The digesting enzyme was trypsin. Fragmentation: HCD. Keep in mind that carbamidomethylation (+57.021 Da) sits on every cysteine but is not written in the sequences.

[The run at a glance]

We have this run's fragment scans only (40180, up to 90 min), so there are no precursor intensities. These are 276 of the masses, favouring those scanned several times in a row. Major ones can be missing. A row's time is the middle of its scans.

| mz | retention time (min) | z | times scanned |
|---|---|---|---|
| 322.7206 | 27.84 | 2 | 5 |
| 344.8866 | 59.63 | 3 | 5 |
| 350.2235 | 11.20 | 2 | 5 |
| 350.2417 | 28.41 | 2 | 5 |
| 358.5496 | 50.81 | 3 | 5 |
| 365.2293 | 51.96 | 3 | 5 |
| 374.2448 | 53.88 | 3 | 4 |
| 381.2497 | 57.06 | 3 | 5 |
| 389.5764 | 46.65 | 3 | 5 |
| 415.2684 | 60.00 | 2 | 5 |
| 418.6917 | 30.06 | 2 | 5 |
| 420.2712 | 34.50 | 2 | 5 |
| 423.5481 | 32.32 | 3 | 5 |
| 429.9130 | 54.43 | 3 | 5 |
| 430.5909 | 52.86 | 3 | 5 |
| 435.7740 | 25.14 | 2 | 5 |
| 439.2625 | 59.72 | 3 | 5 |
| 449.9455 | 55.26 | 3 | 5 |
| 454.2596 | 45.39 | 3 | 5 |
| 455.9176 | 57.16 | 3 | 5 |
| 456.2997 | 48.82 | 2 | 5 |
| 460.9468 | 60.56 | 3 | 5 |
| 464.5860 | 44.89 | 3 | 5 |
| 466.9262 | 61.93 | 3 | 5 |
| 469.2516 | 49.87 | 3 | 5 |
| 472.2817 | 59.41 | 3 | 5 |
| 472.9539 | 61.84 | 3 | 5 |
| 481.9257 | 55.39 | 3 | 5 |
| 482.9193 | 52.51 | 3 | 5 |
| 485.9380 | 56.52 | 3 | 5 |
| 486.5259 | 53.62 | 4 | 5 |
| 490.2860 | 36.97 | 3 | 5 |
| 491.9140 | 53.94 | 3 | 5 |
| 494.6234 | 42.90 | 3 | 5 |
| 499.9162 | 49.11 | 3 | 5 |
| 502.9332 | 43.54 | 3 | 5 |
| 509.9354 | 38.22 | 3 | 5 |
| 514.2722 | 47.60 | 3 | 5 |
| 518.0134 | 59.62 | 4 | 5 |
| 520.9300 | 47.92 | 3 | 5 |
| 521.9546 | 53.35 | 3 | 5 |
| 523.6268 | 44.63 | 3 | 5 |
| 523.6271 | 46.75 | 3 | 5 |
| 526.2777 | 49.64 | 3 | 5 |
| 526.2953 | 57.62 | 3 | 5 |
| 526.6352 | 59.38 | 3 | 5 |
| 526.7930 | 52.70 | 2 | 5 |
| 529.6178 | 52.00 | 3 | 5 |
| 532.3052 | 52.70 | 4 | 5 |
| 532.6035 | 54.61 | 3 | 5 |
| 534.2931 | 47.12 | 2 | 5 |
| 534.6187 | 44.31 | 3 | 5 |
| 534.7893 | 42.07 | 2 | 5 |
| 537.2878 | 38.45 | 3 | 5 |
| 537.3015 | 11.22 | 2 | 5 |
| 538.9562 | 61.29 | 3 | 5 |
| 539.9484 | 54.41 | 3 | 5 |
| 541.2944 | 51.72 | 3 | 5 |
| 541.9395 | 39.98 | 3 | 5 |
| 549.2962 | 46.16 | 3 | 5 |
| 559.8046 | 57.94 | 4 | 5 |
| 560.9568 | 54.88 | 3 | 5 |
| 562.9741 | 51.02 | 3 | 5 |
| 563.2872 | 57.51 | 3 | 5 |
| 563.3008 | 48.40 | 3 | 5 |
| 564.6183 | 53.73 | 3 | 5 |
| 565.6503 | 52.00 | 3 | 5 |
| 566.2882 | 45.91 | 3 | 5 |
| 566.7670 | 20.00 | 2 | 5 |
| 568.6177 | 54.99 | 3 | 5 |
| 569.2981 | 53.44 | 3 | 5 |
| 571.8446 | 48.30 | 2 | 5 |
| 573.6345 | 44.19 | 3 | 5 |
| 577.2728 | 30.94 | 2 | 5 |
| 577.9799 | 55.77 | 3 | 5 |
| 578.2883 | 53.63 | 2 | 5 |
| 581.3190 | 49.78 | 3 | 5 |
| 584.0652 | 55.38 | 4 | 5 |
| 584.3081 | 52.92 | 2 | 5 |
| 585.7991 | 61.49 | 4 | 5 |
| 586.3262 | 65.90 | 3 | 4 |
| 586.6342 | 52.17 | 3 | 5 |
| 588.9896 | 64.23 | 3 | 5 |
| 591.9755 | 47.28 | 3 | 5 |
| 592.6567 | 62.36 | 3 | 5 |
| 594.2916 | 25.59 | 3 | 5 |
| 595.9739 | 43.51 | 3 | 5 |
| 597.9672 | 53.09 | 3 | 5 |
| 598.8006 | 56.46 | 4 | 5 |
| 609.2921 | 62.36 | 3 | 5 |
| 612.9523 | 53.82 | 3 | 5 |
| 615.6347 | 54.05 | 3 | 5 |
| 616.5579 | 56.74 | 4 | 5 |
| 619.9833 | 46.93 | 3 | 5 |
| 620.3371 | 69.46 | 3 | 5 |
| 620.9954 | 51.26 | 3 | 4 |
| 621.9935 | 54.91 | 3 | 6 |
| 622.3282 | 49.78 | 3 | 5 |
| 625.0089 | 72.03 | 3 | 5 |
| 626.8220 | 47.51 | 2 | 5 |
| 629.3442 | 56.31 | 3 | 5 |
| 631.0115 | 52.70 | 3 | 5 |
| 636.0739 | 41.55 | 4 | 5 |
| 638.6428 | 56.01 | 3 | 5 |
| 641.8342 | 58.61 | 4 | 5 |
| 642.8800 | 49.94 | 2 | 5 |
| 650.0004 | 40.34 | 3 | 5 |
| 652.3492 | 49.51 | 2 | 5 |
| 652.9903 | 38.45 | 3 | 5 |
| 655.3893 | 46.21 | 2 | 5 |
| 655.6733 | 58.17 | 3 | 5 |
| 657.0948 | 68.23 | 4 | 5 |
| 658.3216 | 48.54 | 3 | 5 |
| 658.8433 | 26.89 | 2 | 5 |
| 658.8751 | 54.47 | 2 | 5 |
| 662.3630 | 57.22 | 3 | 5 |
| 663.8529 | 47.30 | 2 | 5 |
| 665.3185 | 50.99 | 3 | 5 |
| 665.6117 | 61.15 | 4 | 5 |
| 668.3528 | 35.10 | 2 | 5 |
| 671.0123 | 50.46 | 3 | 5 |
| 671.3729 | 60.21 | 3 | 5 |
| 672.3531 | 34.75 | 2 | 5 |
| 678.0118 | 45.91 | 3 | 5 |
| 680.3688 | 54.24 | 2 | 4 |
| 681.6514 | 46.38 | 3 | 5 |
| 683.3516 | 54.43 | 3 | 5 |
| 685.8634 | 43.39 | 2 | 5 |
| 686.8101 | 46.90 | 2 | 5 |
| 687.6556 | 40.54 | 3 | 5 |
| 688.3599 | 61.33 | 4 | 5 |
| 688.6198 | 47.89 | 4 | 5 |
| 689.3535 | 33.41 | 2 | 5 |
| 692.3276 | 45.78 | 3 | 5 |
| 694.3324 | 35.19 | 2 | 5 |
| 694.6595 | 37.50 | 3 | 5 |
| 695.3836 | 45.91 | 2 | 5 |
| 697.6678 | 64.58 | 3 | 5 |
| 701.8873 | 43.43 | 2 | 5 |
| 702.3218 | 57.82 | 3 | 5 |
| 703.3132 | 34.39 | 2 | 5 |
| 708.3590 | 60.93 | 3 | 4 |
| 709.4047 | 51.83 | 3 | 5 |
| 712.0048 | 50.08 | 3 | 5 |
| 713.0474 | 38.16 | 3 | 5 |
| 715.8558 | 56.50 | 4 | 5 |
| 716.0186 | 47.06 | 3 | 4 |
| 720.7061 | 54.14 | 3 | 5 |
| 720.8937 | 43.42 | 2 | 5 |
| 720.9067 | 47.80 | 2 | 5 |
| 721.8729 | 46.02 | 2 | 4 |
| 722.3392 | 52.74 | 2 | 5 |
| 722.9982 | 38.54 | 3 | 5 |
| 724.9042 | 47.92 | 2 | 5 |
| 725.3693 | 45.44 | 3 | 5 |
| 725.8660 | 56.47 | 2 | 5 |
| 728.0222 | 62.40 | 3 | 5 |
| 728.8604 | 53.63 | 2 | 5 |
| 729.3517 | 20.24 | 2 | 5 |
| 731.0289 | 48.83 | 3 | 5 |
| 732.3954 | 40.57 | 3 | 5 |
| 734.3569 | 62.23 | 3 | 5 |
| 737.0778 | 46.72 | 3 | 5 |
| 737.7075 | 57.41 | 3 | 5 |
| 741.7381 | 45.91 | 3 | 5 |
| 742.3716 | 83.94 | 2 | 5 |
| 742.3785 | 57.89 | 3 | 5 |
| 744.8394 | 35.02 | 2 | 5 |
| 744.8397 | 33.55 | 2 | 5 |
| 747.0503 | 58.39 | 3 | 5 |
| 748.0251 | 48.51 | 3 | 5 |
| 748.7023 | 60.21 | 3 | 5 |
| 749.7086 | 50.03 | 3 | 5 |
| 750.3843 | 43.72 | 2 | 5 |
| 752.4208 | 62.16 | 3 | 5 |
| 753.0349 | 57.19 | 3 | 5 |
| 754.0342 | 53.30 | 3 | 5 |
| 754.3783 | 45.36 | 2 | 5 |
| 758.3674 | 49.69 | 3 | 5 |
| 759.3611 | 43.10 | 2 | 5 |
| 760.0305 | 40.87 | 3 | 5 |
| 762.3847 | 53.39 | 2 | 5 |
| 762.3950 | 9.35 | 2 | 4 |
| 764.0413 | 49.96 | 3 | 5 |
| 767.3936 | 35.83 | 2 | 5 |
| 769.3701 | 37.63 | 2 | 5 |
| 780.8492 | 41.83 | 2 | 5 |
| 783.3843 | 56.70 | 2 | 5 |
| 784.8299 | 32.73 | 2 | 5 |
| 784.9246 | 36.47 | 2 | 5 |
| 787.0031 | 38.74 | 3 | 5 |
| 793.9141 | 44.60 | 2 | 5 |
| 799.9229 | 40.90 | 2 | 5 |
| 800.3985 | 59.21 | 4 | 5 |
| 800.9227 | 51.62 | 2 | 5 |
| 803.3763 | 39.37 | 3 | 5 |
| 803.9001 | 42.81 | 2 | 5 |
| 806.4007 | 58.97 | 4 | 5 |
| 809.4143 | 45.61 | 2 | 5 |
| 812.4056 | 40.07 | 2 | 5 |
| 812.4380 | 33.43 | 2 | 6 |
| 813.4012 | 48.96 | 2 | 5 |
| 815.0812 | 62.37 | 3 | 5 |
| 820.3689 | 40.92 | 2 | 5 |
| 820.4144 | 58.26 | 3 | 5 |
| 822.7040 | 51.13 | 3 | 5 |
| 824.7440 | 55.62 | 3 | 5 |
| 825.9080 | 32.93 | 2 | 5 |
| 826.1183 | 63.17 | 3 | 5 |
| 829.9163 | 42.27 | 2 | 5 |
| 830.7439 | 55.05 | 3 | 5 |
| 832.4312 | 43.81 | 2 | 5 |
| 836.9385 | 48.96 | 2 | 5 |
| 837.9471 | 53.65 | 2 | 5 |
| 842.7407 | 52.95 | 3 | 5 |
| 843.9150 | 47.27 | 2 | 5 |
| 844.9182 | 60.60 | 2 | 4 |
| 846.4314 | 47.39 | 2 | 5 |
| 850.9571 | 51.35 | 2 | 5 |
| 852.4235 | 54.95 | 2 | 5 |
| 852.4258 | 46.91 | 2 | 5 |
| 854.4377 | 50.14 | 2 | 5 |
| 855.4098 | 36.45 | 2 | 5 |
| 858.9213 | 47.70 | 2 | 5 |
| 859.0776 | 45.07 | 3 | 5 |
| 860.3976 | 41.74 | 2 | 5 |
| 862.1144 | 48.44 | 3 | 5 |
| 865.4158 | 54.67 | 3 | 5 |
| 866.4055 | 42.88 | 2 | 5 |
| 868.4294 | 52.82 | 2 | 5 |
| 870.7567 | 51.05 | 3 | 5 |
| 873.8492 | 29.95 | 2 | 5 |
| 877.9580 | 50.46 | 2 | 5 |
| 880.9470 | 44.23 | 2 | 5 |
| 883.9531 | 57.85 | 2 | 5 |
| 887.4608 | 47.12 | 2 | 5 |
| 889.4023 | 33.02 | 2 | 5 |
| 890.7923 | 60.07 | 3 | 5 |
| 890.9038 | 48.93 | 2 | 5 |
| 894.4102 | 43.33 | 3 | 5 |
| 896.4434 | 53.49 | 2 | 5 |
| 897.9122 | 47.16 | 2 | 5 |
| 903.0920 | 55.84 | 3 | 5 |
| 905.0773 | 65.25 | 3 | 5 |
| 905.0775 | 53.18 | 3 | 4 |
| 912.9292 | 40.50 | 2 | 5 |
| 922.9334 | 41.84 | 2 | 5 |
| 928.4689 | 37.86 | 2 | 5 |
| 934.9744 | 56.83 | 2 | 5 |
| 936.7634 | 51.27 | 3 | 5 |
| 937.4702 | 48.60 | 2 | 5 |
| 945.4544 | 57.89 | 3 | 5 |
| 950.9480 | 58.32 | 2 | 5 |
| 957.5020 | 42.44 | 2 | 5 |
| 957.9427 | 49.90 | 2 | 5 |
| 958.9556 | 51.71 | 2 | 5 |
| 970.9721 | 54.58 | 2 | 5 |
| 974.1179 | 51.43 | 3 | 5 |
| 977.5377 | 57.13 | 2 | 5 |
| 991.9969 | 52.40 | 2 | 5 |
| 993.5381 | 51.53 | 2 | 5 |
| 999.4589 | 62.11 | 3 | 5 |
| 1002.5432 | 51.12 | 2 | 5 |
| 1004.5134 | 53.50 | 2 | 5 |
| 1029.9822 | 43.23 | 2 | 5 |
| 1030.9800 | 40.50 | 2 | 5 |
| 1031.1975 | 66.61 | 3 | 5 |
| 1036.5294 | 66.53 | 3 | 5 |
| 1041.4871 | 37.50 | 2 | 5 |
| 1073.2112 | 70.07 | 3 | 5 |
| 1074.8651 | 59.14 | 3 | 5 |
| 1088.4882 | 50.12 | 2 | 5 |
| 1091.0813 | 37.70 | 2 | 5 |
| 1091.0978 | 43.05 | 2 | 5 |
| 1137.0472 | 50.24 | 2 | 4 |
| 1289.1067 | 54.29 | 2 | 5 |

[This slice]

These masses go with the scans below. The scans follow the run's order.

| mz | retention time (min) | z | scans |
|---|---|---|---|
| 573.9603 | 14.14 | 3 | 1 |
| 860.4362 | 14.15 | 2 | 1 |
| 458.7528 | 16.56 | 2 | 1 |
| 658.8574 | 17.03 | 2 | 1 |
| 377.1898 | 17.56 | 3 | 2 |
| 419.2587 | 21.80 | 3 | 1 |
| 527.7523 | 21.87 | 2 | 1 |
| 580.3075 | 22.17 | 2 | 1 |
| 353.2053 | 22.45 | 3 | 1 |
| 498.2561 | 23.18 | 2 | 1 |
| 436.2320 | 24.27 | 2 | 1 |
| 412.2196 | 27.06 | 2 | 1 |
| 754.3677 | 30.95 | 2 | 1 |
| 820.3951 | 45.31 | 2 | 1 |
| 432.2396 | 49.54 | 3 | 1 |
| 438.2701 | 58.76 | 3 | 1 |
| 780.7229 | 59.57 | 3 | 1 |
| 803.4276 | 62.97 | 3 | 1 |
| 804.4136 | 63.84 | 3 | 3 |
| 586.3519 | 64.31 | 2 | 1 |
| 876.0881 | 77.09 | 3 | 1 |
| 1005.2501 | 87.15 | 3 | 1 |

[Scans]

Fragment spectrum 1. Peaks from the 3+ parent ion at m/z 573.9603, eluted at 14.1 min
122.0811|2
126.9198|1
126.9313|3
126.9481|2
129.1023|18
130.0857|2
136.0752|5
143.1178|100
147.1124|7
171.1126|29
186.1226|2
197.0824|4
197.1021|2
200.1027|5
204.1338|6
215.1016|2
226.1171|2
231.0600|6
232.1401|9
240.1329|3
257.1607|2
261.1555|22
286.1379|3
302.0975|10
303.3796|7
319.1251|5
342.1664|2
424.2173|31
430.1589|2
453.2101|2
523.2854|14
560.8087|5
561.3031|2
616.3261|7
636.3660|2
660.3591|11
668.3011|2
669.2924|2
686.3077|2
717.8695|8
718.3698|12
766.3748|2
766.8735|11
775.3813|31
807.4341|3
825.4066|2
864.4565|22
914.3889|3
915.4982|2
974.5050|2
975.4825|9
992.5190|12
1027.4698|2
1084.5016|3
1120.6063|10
Peak annotations: 147.11 = y1, 204.13 = y2, 261.16 = y3, 424.22 = y4, 523.29 = y5, 636.37 = y6, 807.43 = y8, 864.46 = y9, 992.52 = y10, 1120.61 = y11, 560.81 = y11^2+, 660.36 = y13^2+, 717.87 = y14^2+, 775.38 = y15^2+, 171.11 = b2, 286.14 = b3, 1084.50 = b11, 129.10 = y1-H2O, 130.09 = y1-NH3, 186.12 = y2-H2O, 975.48 = y10-NH3, 616.33 = y12-NH3^2+, 766.37 = y15-H2O^2+, 766.87 = y15-NH3^2+, 143.12 = a2, 200.10 = internal-AQ, 215.10 = internal-VD, 231.06 = internal-DD, 257.16 = internal-QK, 302.10 = internal-DDA, 430.16 = internal-DDAQ, 136.08 = immonium Y, 718.37 = y14^2+ isotope
Putative peptide: AVDDAQKQGGNIVYGGK
Posterior probability: 99%
Alternative assignments: none

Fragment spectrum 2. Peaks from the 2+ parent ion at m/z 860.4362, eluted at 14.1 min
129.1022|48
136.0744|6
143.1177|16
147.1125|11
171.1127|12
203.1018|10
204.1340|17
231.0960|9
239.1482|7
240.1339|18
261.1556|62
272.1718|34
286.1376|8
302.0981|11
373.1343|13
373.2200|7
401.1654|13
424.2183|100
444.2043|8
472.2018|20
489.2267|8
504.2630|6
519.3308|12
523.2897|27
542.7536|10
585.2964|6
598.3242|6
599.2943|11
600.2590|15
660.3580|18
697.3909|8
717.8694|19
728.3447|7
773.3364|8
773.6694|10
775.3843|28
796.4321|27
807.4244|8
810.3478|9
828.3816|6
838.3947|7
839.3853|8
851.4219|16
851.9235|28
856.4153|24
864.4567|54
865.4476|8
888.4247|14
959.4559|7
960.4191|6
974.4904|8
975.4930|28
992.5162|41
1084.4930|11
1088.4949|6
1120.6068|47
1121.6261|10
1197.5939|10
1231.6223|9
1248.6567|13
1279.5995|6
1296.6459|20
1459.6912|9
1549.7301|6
The same neutral mass as scan 1, in a different charge state and at about the same time. The peaks in common include that scan's y5, y8, y9, y10, y11, y13^2+, y14^2+ and y15^2+.
Peak annotations: 147.11 = y1, 204.13 = y2, 261.16 = y3, 424.22 = y4, 523.29 = y5, 807.42 = y8, 864.46 = y9, 992.52 = y10, 1120.61 = y11, 1248.66 = y12, 660.36 = y13^2+, 717.87 = y14^2+, 775.38 = y15^2+, 171.11 = b2, 286.14 = b3, 401.17 = b4, 472.20 = b5, 600.26 = b6, 728.34 = b7, 856.42 = b8, 1084.49 = b11, 542.75 = b11^2+, 1197.59 = b12, 599.29 = b12^2+, 1296.65 = b13, 129.10 = y1-H2O, 975.49 = y10-NH3, 1231.62 = y12-NH3, 838.39 = b8-H2O, 839.39 = b8-NH3, 143.12 = a2, 851.42 = parent-H2O^2+, 851.92 = parent-NH3^2+, 302.10 = internal-DDA, 136.07 = immonium Y
Putative peptide: AVDDAQKQGGNIVYGGK
Posterior probability: 99%
Alternative assignments: none

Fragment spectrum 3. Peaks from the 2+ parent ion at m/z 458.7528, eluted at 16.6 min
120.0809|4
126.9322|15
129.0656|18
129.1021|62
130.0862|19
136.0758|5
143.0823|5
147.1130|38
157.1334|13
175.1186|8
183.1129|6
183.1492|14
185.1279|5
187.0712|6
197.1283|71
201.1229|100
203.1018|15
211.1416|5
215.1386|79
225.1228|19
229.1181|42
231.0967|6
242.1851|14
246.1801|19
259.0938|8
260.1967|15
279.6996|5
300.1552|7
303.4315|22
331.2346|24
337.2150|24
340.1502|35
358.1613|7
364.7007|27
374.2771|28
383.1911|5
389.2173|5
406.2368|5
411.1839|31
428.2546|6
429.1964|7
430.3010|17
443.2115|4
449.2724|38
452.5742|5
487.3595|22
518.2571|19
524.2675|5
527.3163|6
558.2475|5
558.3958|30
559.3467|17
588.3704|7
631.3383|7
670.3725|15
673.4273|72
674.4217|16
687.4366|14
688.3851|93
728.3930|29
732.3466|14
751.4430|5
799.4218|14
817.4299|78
Peak annotations: 147.11 = y1, 260.20 = y2, 331.23 = y3, 430.30 = y4, 559.35 = y5, 688.39 = y6, 817.43 = y7, 229.12 = b2, 358.16 = b3, 129.10 = y1-H2O, 130.09 = y1-NH3, 242.19 = y2-H2O, 670.37 = y6-H2O, 799.42 = y7-H2O, 340.15 = b3-H2O, 201.12 = a2, 300.16 = internal-EVA, 429.20 = internal-EEVA
Putative peptide: VEEEVALK
Posterior probability: 99%
Alternative assignments: none
Looks chimeric with: STPLEVDR, charge 2, m/z 458.74; its peaks: 175.12 = y1, 389.22 = y3, 518.26 = y4, 631.34 = y5, 728.39 = y6

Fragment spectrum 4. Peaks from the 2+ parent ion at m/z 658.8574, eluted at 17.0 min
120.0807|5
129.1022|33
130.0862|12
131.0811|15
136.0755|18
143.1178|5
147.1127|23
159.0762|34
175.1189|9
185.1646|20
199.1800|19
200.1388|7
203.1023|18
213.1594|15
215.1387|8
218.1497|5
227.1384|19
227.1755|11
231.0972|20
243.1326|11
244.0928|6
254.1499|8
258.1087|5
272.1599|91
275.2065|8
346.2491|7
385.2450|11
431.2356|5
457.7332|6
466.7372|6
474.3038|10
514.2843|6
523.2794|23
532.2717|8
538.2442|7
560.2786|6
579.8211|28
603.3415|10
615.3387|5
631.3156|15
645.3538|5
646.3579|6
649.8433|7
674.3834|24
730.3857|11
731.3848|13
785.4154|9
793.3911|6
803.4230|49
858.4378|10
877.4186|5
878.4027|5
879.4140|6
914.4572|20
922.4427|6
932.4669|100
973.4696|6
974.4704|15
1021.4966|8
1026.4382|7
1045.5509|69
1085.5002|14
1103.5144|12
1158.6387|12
Peak annotations: 147.11 = y1, 275.21 = y2, 346.25 = y3, 474.30 = y4, 603.34 = y5, 674.38 = y6, 803.42 = y7, 932.47 = y8, 466.74 = y8^2+, 1045.55 = y9, 523.28 = y9^2+, 1158.64 = y10, 579.82 = y10^2+, 615.34 = y11^2+, 159.08 = b2, 272.16 = b3, 385.25 = b4, 514.28 = b5, 129.10 = y1-H2O, 130.09 = y1-NH3, 785.42 = y7-H2O, 914.46 = y8-H2O, 457.73 = y8-H2O^2+, 254.15 = b3-H2O, 131.08 = a2, 649.84 = parent-H2O^2+, 199.18 = internal-LL-CO, 200.14 = internal-AK, 215.14 = internal-LE-CO, 227.18 = internal-LL, 243.13 = internal-LE, 258.11 = internal-EQ
Putative peptide: SALLEEAEQAKK
Posterior probability: 99%
Alternative assignments: none

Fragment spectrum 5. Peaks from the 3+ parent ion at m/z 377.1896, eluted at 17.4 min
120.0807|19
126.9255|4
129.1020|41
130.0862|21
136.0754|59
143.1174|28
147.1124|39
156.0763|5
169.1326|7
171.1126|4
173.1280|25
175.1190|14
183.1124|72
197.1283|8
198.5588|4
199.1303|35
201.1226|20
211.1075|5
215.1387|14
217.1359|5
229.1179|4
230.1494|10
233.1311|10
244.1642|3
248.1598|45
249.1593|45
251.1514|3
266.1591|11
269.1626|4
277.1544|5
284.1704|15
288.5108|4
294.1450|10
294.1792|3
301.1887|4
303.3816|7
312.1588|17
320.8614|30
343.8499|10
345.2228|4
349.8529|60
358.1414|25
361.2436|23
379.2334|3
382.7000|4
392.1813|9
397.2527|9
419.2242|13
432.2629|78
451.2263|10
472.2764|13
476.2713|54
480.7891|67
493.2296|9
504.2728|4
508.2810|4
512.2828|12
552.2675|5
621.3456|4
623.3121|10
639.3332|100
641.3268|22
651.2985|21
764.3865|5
Peak annotations: 147.11 = y1, 284.17 = y2, 397.25 = y3, 199.13 = y3^2+, 512.28 = y4, 641.33 = y5, 451.23 = y7^2+, 229.12 = b2, 129.10 = y1-H2O, 130.09 = y1-NH3, 266.16 = y2-H2O, 623.31 = y5-H2O, 312.16 = y5-H2O^2+, 419.22 = y7-CH4SO^2+, 211.11 = b2-H2O, 358.14 = b3-H2O, 201.12 = a2
Putative peptide: EVM(+15.99)LEDLHK
Posterior probability: 99%
Alternative assignments: none

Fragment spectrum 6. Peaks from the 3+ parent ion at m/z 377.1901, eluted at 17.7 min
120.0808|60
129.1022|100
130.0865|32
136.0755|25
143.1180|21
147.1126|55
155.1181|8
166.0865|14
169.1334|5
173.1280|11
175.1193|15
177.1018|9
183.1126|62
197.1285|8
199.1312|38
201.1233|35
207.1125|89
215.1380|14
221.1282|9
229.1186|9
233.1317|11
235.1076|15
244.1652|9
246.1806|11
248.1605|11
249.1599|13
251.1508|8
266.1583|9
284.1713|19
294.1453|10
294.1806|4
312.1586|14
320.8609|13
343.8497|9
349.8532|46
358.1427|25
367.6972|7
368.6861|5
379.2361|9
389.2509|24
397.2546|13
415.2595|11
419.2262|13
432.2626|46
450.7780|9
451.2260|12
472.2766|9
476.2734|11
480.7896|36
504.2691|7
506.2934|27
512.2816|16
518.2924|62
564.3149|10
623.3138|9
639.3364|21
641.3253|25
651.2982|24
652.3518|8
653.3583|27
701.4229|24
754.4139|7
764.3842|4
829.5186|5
The same precursor as scan 5 and at about the same time. Shared peaks include that scan's b2, y1, y2, y3, y3^2+, y4, y5 and y7^2+.
Peak annotations: 147.11 = y1, 284.17 = y2, 397.25 = y3, 199.13 = y3^2+, 512.28 = y4, 641.33 = y5, 754.41 = y6, 451.23 = y7^2+, 229.12 = b2, 129.10 = y1-H2O, 130.09 = y1-NH3, 266.16 = y2-H2O, 623.31 = y5-H2O, 312.16 = y5-H2O^2+, 419.23 = y7-CH4SO^2+, 358.14 = b3-H2O, 201.12 = a2
Putative peptide: EVM(+15.99)LEDLHK
Posterior probability: 99%
Alternative assignments: none

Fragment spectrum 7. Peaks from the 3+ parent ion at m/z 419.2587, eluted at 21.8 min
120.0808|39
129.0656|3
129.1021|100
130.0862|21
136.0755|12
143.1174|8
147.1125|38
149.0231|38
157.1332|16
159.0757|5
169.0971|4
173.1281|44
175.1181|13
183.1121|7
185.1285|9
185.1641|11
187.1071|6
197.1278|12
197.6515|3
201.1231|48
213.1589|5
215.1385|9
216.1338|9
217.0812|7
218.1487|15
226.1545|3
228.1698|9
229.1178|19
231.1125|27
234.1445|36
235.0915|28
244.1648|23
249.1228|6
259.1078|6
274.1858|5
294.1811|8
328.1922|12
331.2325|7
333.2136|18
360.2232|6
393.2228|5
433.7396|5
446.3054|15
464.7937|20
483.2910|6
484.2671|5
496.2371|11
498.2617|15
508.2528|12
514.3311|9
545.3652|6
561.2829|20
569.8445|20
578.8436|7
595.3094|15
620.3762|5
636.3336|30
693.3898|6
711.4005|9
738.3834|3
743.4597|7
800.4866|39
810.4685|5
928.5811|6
Peak annotations: 147.11 = y1, 234.14 = y2, 333.21 = y3, 545.37 = y5, 743.46 = y7, 800.49 = y8, 928.58 = y9, 464.79 = y9^2+, 514.33 = y10^2+, 578.84 = y11^2+, 229.12 = b2, 328.19 = b3, 711.40 = b7, 810.47 = b8, 129.10 = y1-H2O, 130.09 = y1-NH3, 216.13 = y2-H2O, 215.14 = y4-NH3^2+, 569.84 = y11-H2O^2+, 693.39 = b7-H2O, 201.12 = a2
Putative peptide: VEVKGPTVIVSK
Posterior probability: 99%
Alternative assignments: none

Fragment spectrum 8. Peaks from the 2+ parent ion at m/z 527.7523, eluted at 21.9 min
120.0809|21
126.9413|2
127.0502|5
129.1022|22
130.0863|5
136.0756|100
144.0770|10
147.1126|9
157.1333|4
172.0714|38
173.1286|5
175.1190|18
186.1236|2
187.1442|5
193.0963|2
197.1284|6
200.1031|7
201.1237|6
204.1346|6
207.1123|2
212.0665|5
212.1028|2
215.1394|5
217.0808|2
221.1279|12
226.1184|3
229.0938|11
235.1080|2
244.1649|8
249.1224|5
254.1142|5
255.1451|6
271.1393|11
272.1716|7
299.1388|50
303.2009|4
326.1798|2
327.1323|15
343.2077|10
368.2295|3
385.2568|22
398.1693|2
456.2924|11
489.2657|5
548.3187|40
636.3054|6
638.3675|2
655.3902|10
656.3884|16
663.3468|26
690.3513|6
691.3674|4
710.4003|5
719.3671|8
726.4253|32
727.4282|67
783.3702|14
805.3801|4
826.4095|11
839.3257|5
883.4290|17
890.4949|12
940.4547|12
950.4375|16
Peak annotations: 175.12 = y1, 385.26 = y3, 548.32 = y4, 663.35 = y5, 826.41 = y6, 883.43 = y7, 940.45 = y8, 172.07 = b2, 229.09 = b3, 368.23 = y3-NH3, 212.07 = b3-NH3, 144.08 = a2, 136.08 = immonium Y
Putative peptide: NGGYDYPLR
Posterior probability: 98%
Alternative assignments: none
Looks chimeric with: YYAQALAPR, charge 2, m/z 526.78; its peaks: 272.17 = y2, 327.13 = b2, 343.21 = y3, 398.17 = b3, 456.29 = y4, 655.39 = y6, 726.43 = y7

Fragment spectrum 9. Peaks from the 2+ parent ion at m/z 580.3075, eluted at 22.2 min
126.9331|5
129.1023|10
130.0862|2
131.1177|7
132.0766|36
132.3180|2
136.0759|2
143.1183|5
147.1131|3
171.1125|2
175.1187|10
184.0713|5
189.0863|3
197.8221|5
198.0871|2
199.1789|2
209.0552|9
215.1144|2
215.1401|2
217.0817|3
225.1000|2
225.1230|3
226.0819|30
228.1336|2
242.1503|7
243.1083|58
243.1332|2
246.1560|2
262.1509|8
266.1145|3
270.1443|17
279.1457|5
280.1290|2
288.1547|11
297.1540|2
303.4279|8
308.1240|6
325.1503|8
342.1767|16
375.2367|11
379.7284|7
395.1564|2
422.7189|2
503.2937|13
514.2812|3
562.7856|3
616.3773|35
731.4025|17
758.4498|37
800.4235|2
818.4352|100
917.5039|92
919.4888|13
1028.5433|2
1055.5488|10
Peak annotations: 175.12 = y1, 262.15 = y2, 375.24 = y3, 503.29 = y4, 616.38 = y5, 731.40 = y6, 818.44 = y7, 917.50 = y8, 243.11 = b2, 342.18 = b3, 800.42 = y7-H2O, 1028.54 = y9-NH3, 514.28 = y9-H2O^2+, 225.10 = b2-H2O, 226.08 = b2-NH3, 325.15 = b3-NH3, 215.11 = a2, 228.13 = internal-QV, 242.15 = internal-LQ
Putative peptide: NQVSDLQLSR
Posterior probability: 99%
Alternative assignments: none

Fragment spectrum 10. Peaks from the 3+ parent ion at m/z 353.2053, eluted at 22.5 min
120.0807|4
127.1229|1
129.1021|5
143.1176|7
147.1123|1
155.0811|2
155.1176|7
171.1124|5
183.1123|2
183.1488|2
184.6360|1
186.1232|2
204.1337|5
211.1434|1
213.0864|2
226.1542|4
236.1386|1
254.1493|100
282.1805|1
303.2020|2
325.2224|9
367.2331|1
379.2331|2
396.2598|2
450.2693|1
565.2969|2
Peak annotations: 147.11 = y1, 204.13 = y2, 303.20 = y3, 450.27 = y4, 565.30 = y5, 186.12 = b2, 396.26 = b4, 129.10 = y1-H2O, 379.23 = b4-NH3, 120.08 = immonium F
Putative peptide: GKPLPDFVGK
Posterior probability: 90%
Alternative assignments: none

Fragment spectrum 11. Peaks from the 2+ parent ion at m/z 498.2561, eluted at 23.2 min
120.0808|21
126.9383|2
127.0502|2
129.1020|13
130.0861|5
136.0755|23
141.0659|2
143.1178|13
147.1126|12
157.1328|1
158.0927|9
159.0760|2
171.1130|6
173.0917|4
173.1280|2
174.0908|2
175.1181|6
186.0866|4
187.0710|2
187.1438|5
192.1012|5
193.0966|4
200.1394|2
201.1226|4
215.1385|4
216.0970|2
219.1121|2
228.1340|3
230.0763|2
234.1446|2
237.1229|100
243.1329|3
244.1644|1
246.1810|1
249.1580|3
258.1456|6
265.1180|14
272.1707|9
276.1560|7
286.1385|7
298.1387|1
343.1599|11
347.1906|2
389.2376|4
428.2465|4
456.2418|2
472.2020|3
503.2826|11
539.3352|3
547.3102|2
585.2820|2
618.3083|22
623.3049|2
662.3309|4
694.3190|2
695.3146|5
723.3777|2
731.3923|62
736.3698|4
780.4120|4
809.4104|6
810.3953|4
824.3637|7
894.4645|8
Peak annotations: 147.11 = y1, 276.16 = y2, 389.24 = y3, 503.28 = y4, 618.31 = y5, 731.39 = y6, 265.12 = b2, 129.10 = y1-H2O, 130.09 = y1-NH3, 258.15 = y2-H2O, 237.12 = a2, 200.14 = internal-NL-CO, 215.14 = internal-LE-CO, 228.13 = internal-NL, 230.08 = internal-DN, 243.13 = internal-LE, 343.16 = internal-IDN, 456.24 = internal-IDNL, 472.20 = internal-DNLE, 136.08 = immonium Y
Putative peptide: TYIDNLEK
Posterior probability: 99%
Alternative assignments: none

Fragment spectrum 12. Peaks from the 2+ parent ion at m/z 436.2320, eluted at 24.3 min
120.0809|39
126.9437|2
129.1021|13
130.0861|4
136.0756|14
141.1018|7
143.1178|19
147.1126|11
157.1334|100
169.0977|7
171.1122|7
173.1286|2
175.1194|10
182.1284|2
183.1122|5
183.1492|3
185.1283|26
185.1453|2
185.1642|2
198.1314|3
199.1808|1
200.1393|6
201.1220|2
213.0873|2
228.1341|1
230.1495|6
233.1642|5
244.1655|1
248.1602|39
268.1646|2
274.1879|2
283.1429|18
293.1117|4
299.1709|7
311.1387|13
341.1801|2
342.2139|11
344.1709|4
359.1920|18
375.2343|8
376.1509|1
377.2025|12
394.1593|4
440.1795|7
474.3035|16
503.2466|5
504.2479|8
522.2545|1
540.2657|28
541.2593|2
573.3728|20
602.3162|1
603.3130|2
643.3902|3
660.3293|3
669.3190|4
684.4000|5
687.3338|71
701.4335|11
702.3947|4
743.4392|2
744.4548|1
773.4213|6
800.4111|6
Peak annotations: 147.11 = y1, 248.16 = y2, 377.20 = y3, 540.27 = y4, 687.33 = y5, 344.17 = y5^2+, 800.41 = y6, 185.13 = b2, 129.10 = y1-H2O, 130.09 = y1-NH3, 230.15 = y2-H2O, 359.19 = y3-H2O, 522.25 = y4-H2O, 669.32 = y5-H2O, 157.13 = a2, 283.14 = internal-FY-CO, 293.11 = internal-YE, 311.14 = internal-FY, 376.15 = internal-YET-H2O, 394.16 = internal-YET, 440.18 = internal-FYE, 120.08 = immonium F, 136.08 = immonium Y
Putative peptide: ALFYETK
Posterior probability: 99%
Alternative assignments: none

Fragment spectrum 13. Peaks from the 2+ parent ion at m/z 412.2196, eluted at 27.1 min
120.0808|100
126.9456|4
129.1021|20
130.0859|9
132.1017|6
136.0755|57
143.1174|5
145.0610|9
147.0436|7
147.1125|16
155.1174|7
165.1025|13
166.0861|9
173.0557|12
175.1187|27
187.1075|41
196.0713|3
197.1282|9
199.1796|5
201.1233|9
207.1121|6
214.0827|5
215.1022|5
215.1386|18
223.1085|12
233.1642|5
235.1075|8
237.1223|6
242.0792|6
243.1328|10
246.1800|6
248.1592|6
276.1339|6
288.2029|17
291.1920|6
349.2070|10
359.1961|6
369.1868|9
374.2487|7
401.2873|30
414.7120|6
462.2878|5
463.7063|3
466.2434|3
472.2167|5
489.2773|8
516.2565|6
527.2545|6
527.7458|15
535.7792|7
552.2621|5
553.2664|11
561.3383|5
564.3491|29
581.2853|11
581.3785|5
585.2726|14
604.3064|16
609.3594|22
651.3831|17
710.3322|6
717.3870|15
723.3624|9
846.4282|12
Peak annotations: 175.12 = y1, 288.20 = y2, 401.29 = y3, 564.35 = y4, 651.38 = y5, 173.06 = b2, 242.08 = b3-H2O, 145.06 = a2, 136.08 = immonium Y
Putative peptide: DGSYLLR
Posterior probability: 99%
Alternative assignments: none

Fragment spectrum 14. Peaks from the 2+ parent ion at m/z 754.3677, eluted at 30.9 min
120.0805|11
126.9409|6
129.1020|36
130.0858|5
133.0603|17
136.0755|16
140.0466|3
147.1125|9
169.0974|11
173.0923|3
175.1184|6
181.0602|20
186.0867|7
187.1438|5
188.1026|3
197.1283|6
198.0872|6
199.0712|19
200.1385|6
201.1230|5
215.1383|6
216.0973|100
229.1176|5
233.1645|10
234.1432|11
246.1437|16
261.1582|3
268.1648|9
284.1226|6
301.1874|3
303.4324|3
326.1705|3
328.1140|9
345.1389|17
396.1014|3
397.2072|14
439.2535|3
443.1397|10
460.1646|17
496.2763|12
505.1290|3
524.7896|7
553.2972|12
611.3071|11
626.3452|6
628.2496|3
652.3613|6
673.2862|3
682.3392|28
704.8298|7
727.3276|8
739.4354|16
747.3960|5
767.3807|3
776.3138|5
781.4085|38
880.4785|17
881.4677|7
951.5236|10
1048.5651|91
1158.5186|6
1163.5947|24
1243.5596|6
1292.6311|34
Peak annotations: 147.11 = y1, 234.14 = y2, 397.21 = y3, 496.28 = y4, 611.31 = y5, 682.34 = y6, 781.41 = y7, 880.48 = y8, 951.52 = y9, 1048.57 = y10, 524.79 = y10^2+, 1163.59 = y11, 1292.63 = y12, 216.10 = b2, 345.14 = b3, 460.16 = b4, 628.25 = b6, 727.33 = b7, 129.10 = y1-H2O, 130.09 = y1-NH3, 198.09 = b2-H2O, 199.07 = b2-NH3, 328.11 = b3-NH3, 443.14 = b4-NH3, 188.10 = a2, 169.10 = internal-PA, 268.16 = internal-PAV, 284.12 = internal-DPA, 553.30 = internal-PAVVAD, 136.08 = immonium Y
Putative peptide: SQEDPAVVADVYSK
Posterior probability: 99%
Alternative assignments: none

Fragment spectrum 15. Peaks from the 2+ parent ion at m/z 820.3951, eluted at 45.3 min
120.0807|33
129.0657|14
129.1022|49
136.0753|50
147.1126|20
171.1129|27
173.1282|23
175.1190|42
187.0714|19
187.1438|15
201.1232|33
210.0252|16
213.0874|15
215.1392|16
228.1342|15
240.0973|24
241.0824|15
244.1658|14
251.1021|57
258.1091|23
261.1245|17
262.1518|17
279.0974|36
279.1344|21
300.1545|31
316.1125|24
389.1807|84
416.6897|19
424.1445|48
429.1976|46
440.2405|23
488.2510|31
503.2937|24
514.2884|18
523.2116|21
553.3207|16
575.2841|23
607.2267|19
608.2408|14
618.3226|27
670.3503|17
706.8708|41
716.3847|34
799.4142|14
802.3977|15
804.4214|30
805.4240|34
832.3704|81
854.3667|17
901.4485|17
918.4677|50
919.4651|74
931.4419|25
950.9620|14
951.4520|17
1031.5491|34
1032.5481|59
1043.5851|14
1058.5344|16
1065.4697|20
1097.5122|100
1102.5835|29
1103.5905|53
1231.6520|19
Peak annotations: 175.12 = y1, 262.15 = y2, 503.29 = y4, 618.32 = y5, 804.42 = y7, 918.47 = y8, 1031.55 = y9, 1102.58 = y10, 279.10 = b2, 251.10 = a2, 136.08 = immonium Y, 805.42 = y7 isotope, 919.47 = y8 isotope, 1032.55 = y9 isotope, 1103.59 = y10 isotope
Putative peptide: DYEQALNSVDQLSR isolated at M+2
Posterior probability: 99%
Alternative assignments: none

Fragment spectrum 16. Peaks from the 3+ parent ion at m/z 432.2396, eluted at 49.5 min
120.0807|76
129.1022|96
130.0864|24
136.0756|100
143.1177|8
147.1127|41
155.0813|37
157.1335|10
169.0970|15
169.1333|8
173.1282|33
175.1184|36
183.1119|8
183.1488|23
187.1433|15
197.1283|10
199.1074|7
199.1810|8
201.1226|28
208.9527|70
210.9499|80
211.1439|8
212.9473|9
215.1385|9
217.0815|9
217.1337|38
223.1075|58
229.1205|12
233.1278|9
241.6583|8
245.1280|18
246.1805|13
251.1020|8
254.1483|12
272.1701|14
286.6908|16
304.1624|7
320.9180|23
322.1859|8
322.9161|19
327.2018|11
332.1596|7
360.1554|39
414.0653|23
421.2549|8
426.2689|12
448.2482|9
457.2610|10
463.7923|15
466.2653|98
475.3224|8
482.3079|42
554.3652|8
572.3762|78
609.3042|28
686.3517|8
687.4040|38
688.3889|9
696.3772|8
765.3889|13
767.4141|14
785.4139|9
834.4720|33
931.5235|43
Peak annotations: 147.11 = y1, 246.18 = y2, 475.32 = y4, 572.38 = y5, 286.69 = y5^2+, 687.40 = y6, 834.47 = y7, 931.52 = y8, 466.27 = y8^2+, 201.12 = b2, 129.10 = y1-H2O, 130.09 = y1-NH3, 554.37 = y5-H2O, 457.26 = y8-H2O^2+, 183.11 = b2-H2O, 173.13 = a2, 199.11 = internal-PT, 217.13 = internal-PF-CO, 223.11 = internal-SY-CO, 245.13 = internal-PF, 251.10 = internal-SY, 327.20 = internal-PTK, 360.16 = internal-PFD, 426.27 = internal-PTKV, 686.35 = internal-PFDPTK, 120.08 = immonium F, 136.08 = immonium Y
Putative peptide: ISYPFDPTKVK
Posterior probability: 99%
Alternative assignments: none

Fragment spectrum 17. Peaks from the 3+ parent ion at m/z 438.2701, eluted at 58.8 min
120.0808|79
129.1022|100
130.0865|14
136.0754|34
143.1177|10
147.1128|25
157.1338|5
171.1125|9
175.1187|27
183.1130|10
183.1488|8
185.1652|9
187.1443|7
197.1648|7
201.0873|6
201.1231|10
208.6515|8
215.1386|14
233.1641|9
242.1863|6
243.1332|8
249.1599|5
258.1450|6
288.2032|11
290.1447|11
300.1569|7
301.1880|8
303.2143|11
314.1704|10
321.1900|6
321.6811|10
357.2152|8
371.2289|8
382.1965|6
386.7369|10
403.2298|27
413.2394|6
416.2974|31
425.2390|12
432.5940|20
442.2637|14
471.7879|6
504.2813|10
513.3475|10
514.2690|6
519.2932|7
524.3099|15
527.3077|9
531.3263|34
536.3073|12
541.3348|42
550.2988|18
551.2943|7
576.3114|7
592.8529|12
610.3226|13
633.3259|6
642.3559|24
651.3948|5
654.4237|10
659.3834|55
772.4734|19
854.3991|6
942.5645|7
Peak annotations: 147.11 = y1, 303.21 = y2, 416.30 = y3, 208.65 = y3^2+, 531.33 = y4, 659.38 = y5, 772.47 = y6, 386.74 = y6^2+, 942.56 = y8, 471.79 = y8^2+, 536.31 = y9^2+, 592.85 = y10^2+, 242.19 = b2, 371.23 = b3, 442.26 = b4, 541.33 = b5, 654.42 = b6, 129.10 = y1-H2O, 130.09 = y1-NH3, 642.36 = y5-NH3, 321.19 = y5-H2O^2+, 321.68 = y5-NH3^2+, 527.31 = y9-H2O^2+, 425.24 = b4-NH3, 524.31 = b5-NH3, 432.59 = parent-NH3^3+, 143.12 = internal-AV-CO, 171.11 = internal-AV, 201.09 = internal-EA, 215.14 = internal-LE-CO, 243.13 = internal-LE, 300.16 = internal-EAV, 314.17 = internal-LEA, 413.24 = internal-LEAV
Putative peptide: KLEAVIQDLRK
Posterior probability: 99%
Alternative assignments: none

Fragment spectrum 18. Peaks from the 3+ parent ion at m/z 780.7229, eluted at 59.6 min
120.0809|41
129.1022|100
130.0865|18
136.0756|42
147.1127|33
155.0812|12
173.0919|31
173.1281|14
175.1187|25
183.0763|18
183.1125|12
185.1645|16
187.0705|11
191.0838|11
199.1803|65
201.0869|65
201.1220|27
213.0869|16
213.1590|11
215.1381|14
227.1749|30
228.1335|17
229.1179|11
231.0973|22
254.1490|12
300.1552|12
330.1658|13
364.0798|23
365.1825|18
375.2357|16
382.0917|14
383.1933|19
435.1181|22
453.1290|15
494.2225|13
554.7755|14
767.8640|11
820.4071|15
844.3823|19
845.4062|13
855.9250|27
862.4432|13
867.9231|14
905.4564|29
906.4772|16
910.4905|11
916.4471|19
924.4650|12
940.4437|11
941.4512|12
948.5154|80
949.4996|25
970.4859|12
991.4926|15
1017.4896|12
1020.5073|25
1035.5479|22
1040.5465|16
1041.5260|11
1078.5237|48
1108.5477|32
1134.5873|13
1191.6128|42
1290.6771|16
Peak annotations: 147.11 = y1, 862.44 = y7, 991.49 = y8, 1078.52 = y9, 1191.61 = y10, 1290.68 = y11, 820.41 = y14^2+, 855.93 = y15^2+, 905.46 = y16^2+, 1020.51 = y18^2+, 201.09 = b2, 300.16 = b3, 129.10 = y1-H2O, 130.09 = y1-NH3, 183.08 = b2-H2O, 383.19 = b4-H2O, 173.09 = a2, 330.17 = internal-VTE, 120.08 = immonium F
Putative peptide: EAVTEVADSFVISEDEKTLEK isolated at M+1
Posterior probability: 99%
Alternative assignments: none

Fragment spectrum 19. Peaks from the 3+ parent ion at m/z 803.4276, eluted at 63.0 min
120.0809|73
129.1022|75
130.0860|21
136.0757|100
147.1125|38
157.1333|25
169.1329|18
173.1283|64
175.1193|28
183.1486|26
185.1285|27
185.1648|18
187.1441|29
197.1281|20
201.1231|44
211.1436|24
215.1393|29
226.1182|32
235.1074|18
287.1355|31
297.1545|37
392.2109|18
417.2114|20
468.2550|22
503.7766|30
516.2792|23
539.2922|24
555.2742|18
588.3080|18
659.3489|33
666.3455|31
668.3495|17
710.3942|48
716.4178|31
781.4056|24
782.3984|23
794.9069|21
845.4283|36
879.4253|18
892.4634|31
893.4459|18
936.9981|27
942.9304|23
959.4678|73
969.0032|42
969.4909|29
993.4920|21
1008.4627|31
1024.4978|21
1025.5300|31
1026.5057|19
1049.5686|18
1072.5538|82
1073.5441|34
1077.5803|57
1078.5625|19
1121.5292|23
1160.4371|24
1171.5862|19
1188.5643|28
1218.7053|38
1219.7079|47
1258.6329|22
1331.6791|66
Peak annotations: 147.11 = y1, 879.43 = y7, 1008.46 = y8, 1331.68 = y11, 666.35 = y11^2+, 710.39 = b7, 468.26 = b9^2+, 503.78 = b10^2+, 1077.58 = b11, 539.29 = b11^2+, 130.09 = y1-NH3, 201.12 = y2-NH3, 129.10 = a2, 297.15 = internal-PQA, 120.08 = immonium F
Putative peptide: VGRPSNVPQAAPLIEQFEQEAK
Posterior probability: 90%
Alternative assignments: none

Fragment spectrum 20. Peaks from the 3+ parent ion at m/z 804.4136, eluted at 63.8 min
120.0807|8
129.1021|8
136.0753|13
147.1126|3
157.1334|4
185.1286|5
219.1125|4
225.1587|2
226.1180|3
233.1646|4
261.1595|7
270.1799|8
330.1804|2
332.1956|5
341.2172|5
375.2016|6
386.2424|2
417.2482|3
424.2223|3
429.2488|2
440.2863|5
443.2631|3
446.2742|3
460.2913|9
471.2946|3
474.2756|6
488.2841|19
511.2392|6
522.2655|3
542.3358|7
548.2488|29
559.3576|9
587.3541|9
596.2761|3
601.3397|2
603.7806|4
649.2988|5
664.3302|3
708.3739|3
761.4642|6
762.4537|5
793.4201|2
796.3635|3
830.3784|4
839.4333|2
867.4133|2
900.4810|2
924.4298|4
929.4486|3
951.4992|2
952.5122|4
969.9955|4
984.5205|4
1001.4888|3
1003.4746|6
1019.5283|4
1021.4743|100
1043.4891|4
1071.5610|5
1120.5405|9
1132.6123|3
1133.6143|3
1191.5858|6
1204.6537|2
Peak annotations: 147.11 = y1, 761.46 = y7, 1019.53 = y9, 1132.61 = y10, 596.28 = b6, 830.38 = b8, 929.45 = b9, 1043.49 = b10, 603.78 = b11^2+, 129.10 = y1-H2O, 136.08 = immonium Y, 1133.61 = y10 isotope
Putative peptide: HTGSNVYAVNYALEEPGAYILK isolated at M+2
Posterior probability: 85%
Alternative assignments: anything else, probability 15%

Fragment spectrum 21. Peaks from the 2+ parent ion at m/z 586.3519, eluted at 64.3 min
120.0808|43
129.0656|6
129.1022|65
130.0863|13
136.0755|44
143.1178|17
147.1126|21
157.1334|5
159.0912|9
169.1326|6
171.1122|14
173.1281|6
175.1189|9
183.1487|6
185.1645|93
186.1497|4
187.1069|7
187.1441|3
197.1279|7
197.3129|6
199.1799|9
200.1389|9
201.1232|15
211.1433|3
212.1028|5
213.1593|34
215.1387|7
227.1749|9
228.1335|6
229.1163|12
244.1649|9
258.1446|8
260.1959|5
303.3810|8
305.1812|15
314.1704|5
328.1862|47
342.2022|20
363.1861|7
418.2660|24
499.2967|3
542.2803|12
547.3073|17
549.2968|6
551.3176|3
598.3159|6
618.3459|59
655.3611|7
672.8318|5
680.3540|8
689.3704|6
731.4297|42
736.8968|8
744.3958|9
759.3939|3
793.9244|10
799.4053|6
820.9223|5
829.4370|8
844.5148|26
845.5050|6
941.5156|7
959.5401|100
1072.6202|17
Peak annotations: 147.11 = y1, 305.18 = y3, 418.27 = y4, 547.31 = y5, 618.35 = y6, 731.43 = y7, 844.51 = y8, 959.54 = y9, 1072.62 = y10, 213.16 = b2, 328.19 = b3, 129.10 = y1-H2O, 130.09 = y1-NH3, 185.16 = a2, 143.12 = internal-IG-CO, 171.11 = internal-IG, 199.18 = internal-LL-CO, 201.12 = internal-LD-CO, 227.17 = internal-LL, 229.12 = internal-LD, 314.17 = internal-LAE, 342.20 = internal-LDL
Putative peptide: VLDLLAEIGTK
Posterior probability: 99%
Alternative assignments: none

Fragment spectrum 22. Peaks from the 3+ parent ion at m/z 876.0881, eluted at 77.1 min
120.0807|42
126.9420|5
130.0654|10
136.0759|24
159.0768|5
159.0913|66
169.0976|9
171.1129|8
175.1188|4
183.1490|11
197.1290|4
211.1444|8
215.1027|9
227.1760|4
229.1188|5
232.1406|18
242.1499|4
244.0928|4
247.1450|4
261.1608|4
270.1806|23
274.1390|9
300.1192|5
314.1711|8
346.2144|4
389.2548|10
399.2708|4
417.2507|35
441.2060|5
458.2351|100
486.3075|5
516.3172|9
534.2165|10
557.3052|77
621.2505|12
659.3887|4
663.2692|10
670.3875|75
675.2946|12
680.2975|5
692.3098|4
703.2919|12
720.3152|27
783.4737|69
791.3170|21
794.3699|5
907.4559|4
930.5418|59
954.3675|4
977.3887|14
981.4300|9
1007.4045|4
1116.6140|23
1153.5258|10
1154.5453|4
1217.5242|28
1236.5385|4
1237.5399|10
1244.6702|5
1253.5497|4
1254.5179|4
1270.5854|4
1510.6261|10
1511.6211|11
Peak annotations: 175.12 = y1, 232.14 = y2, 458.24 = y4, 557.31 = y5, 670.39 = y6, 783.47 = y7, 930.54 = y8, 1116.61 = y9, 1244.67 = y10, 215.10 = b2, 314.17 = b3, 720.32 = b6, 1510.63 = b13, 441.21 = y4-NH3, 703.29 = b6-NH3, 197.13 = internal-VP, 227.18 = internal-LI, 229.12 = internal-VE, 244.09 = internal-EN, 261.16 = internal-FL, 300.12 = internal-PSD, 534.22 = internal-PSDYA, 120.08 = immonium F, 136.08 = immonium Y, 159.09 = immonium W, 1511.62 = b13 isotope
Putative peptide: VDVENYPSDYAEQWFLIVPEGR
Posterior probability: 99%
Alternative assignments: none

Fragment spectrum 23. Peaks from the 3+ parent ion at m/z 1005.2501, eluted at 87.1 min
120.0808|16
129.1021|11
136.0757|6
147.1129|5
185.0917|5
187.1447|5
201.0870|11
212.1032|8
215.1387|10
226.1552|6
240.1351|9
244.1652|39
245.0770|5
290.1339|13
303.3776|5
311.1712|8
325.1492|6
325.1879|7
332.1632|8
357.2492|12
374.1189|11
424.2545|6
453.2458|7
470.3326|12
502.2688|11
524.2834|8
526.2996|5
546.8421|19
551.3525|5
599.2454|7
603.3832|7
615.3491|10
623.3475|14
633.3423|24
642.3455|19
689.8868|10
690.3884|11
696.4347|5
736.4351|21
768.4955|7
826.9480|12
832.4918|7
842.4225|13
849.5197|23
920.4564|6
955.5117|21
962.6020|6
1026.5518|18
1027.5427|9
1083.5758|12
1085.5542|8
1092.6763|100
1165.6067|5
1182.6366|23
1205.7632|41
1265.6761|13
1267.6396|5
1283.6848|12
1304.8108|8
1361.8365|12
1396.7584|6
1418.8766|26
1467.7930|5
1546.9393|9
Peak annotations: 147.11 = y1, 244.17 = y2, 357.25 = y3, 470.33 = y4, 768.50 = y7, 1092.68 = y10, 546.84 = y10^2+, 1205.76 = y11, 603.38 = y11^2+, 1361.84 = y13, 1418.88 = y14, 1546.94 = y15, 245.08 = b2, 374.12 = b3, 842.42 = b7, 955.51 = b8, 1026.55 = b9, 1083.58 = b10, 1182.64 = b11, 1283.68 = b12, 642.35 = b12^2+, 1396.76 = b13, 1467.79 = b14, 826.95 = b16^2+, 129.10 = y1-H2O, 226.16 = y2-H2O, 1165.61 = b11-NH3, 1265.68 = b12-H2O, 633.34 = b12-H2O^2+, 689.89 = b13-H2O^2+, 187.14 = internal-TI-CO, 212.10 = internal-PN, 215.14 = internal-TI, 325.19 = internal-LPN, 424.25 = internal-VLPN, 453.25 = internal-PNIQ, 524.28 = internal-PNIQA, 623.35 = internal-PNIQAV, 690.39 = b13-H2O^2+ isotope
Putative peptide: DEELNKLLAGVTIAQGGVLPNIQAVLLPK
Posterior probability: 99%
Alternative assignments: none

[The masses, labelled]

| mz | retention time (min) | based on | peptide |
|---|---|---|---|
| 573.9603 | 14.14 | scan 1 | AVDDAQKQGGNIVYGGK |
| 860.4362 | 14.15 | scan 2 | AVDDAQKQGGNIVYGGK |
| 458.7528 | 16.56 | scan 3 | VEEEVALK |
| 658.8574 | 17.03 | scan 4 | SALLEEAEQAKK |
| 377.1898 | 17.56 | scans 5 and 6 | EVM(+15.99)LEDLHK |
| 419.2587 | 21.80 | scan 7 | VEVKGPTVIVSK |
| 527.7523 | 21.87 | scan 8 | NGGYDYPLR |
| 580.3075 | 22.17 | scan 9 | NQVSDLQLSR |
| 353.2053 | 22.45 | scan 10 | GKPLPDFVGK |
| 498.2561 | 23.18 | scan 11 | TYIDNLEK |
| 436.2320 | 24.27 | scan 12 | ALFYETK |
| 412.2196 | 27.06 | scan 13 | DGSYLLR |
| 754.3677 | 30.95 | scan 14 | SQEDPAVVADVYSK |
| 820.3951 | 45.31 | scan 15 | DYEQALNSVDQLSR isolated at M+2 |
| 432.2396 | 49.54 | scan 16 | ISYPFDPTKVK |
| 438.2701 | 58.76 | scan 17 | KLEAVIQDLRK |
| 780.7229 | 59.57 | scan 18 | EAVTEVADSFVISEDEKTLEK isolated at M+1 |
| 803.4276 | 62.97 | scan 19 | VGRPSNVPQAAPLIEQFEQEAK |
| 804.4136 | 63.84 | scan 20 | HTGSNVYAVNYALEEPGAYILK isolated at M+2 |
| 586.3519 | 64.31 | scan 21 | VLDLLAEIGTK |
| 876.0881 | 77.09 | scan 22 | VDVENYPSDYAEQWFLIVPEGR |
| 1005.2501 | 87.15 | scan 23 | DEELNKLLAGVTIAQGGVLPNIQAVLLPK |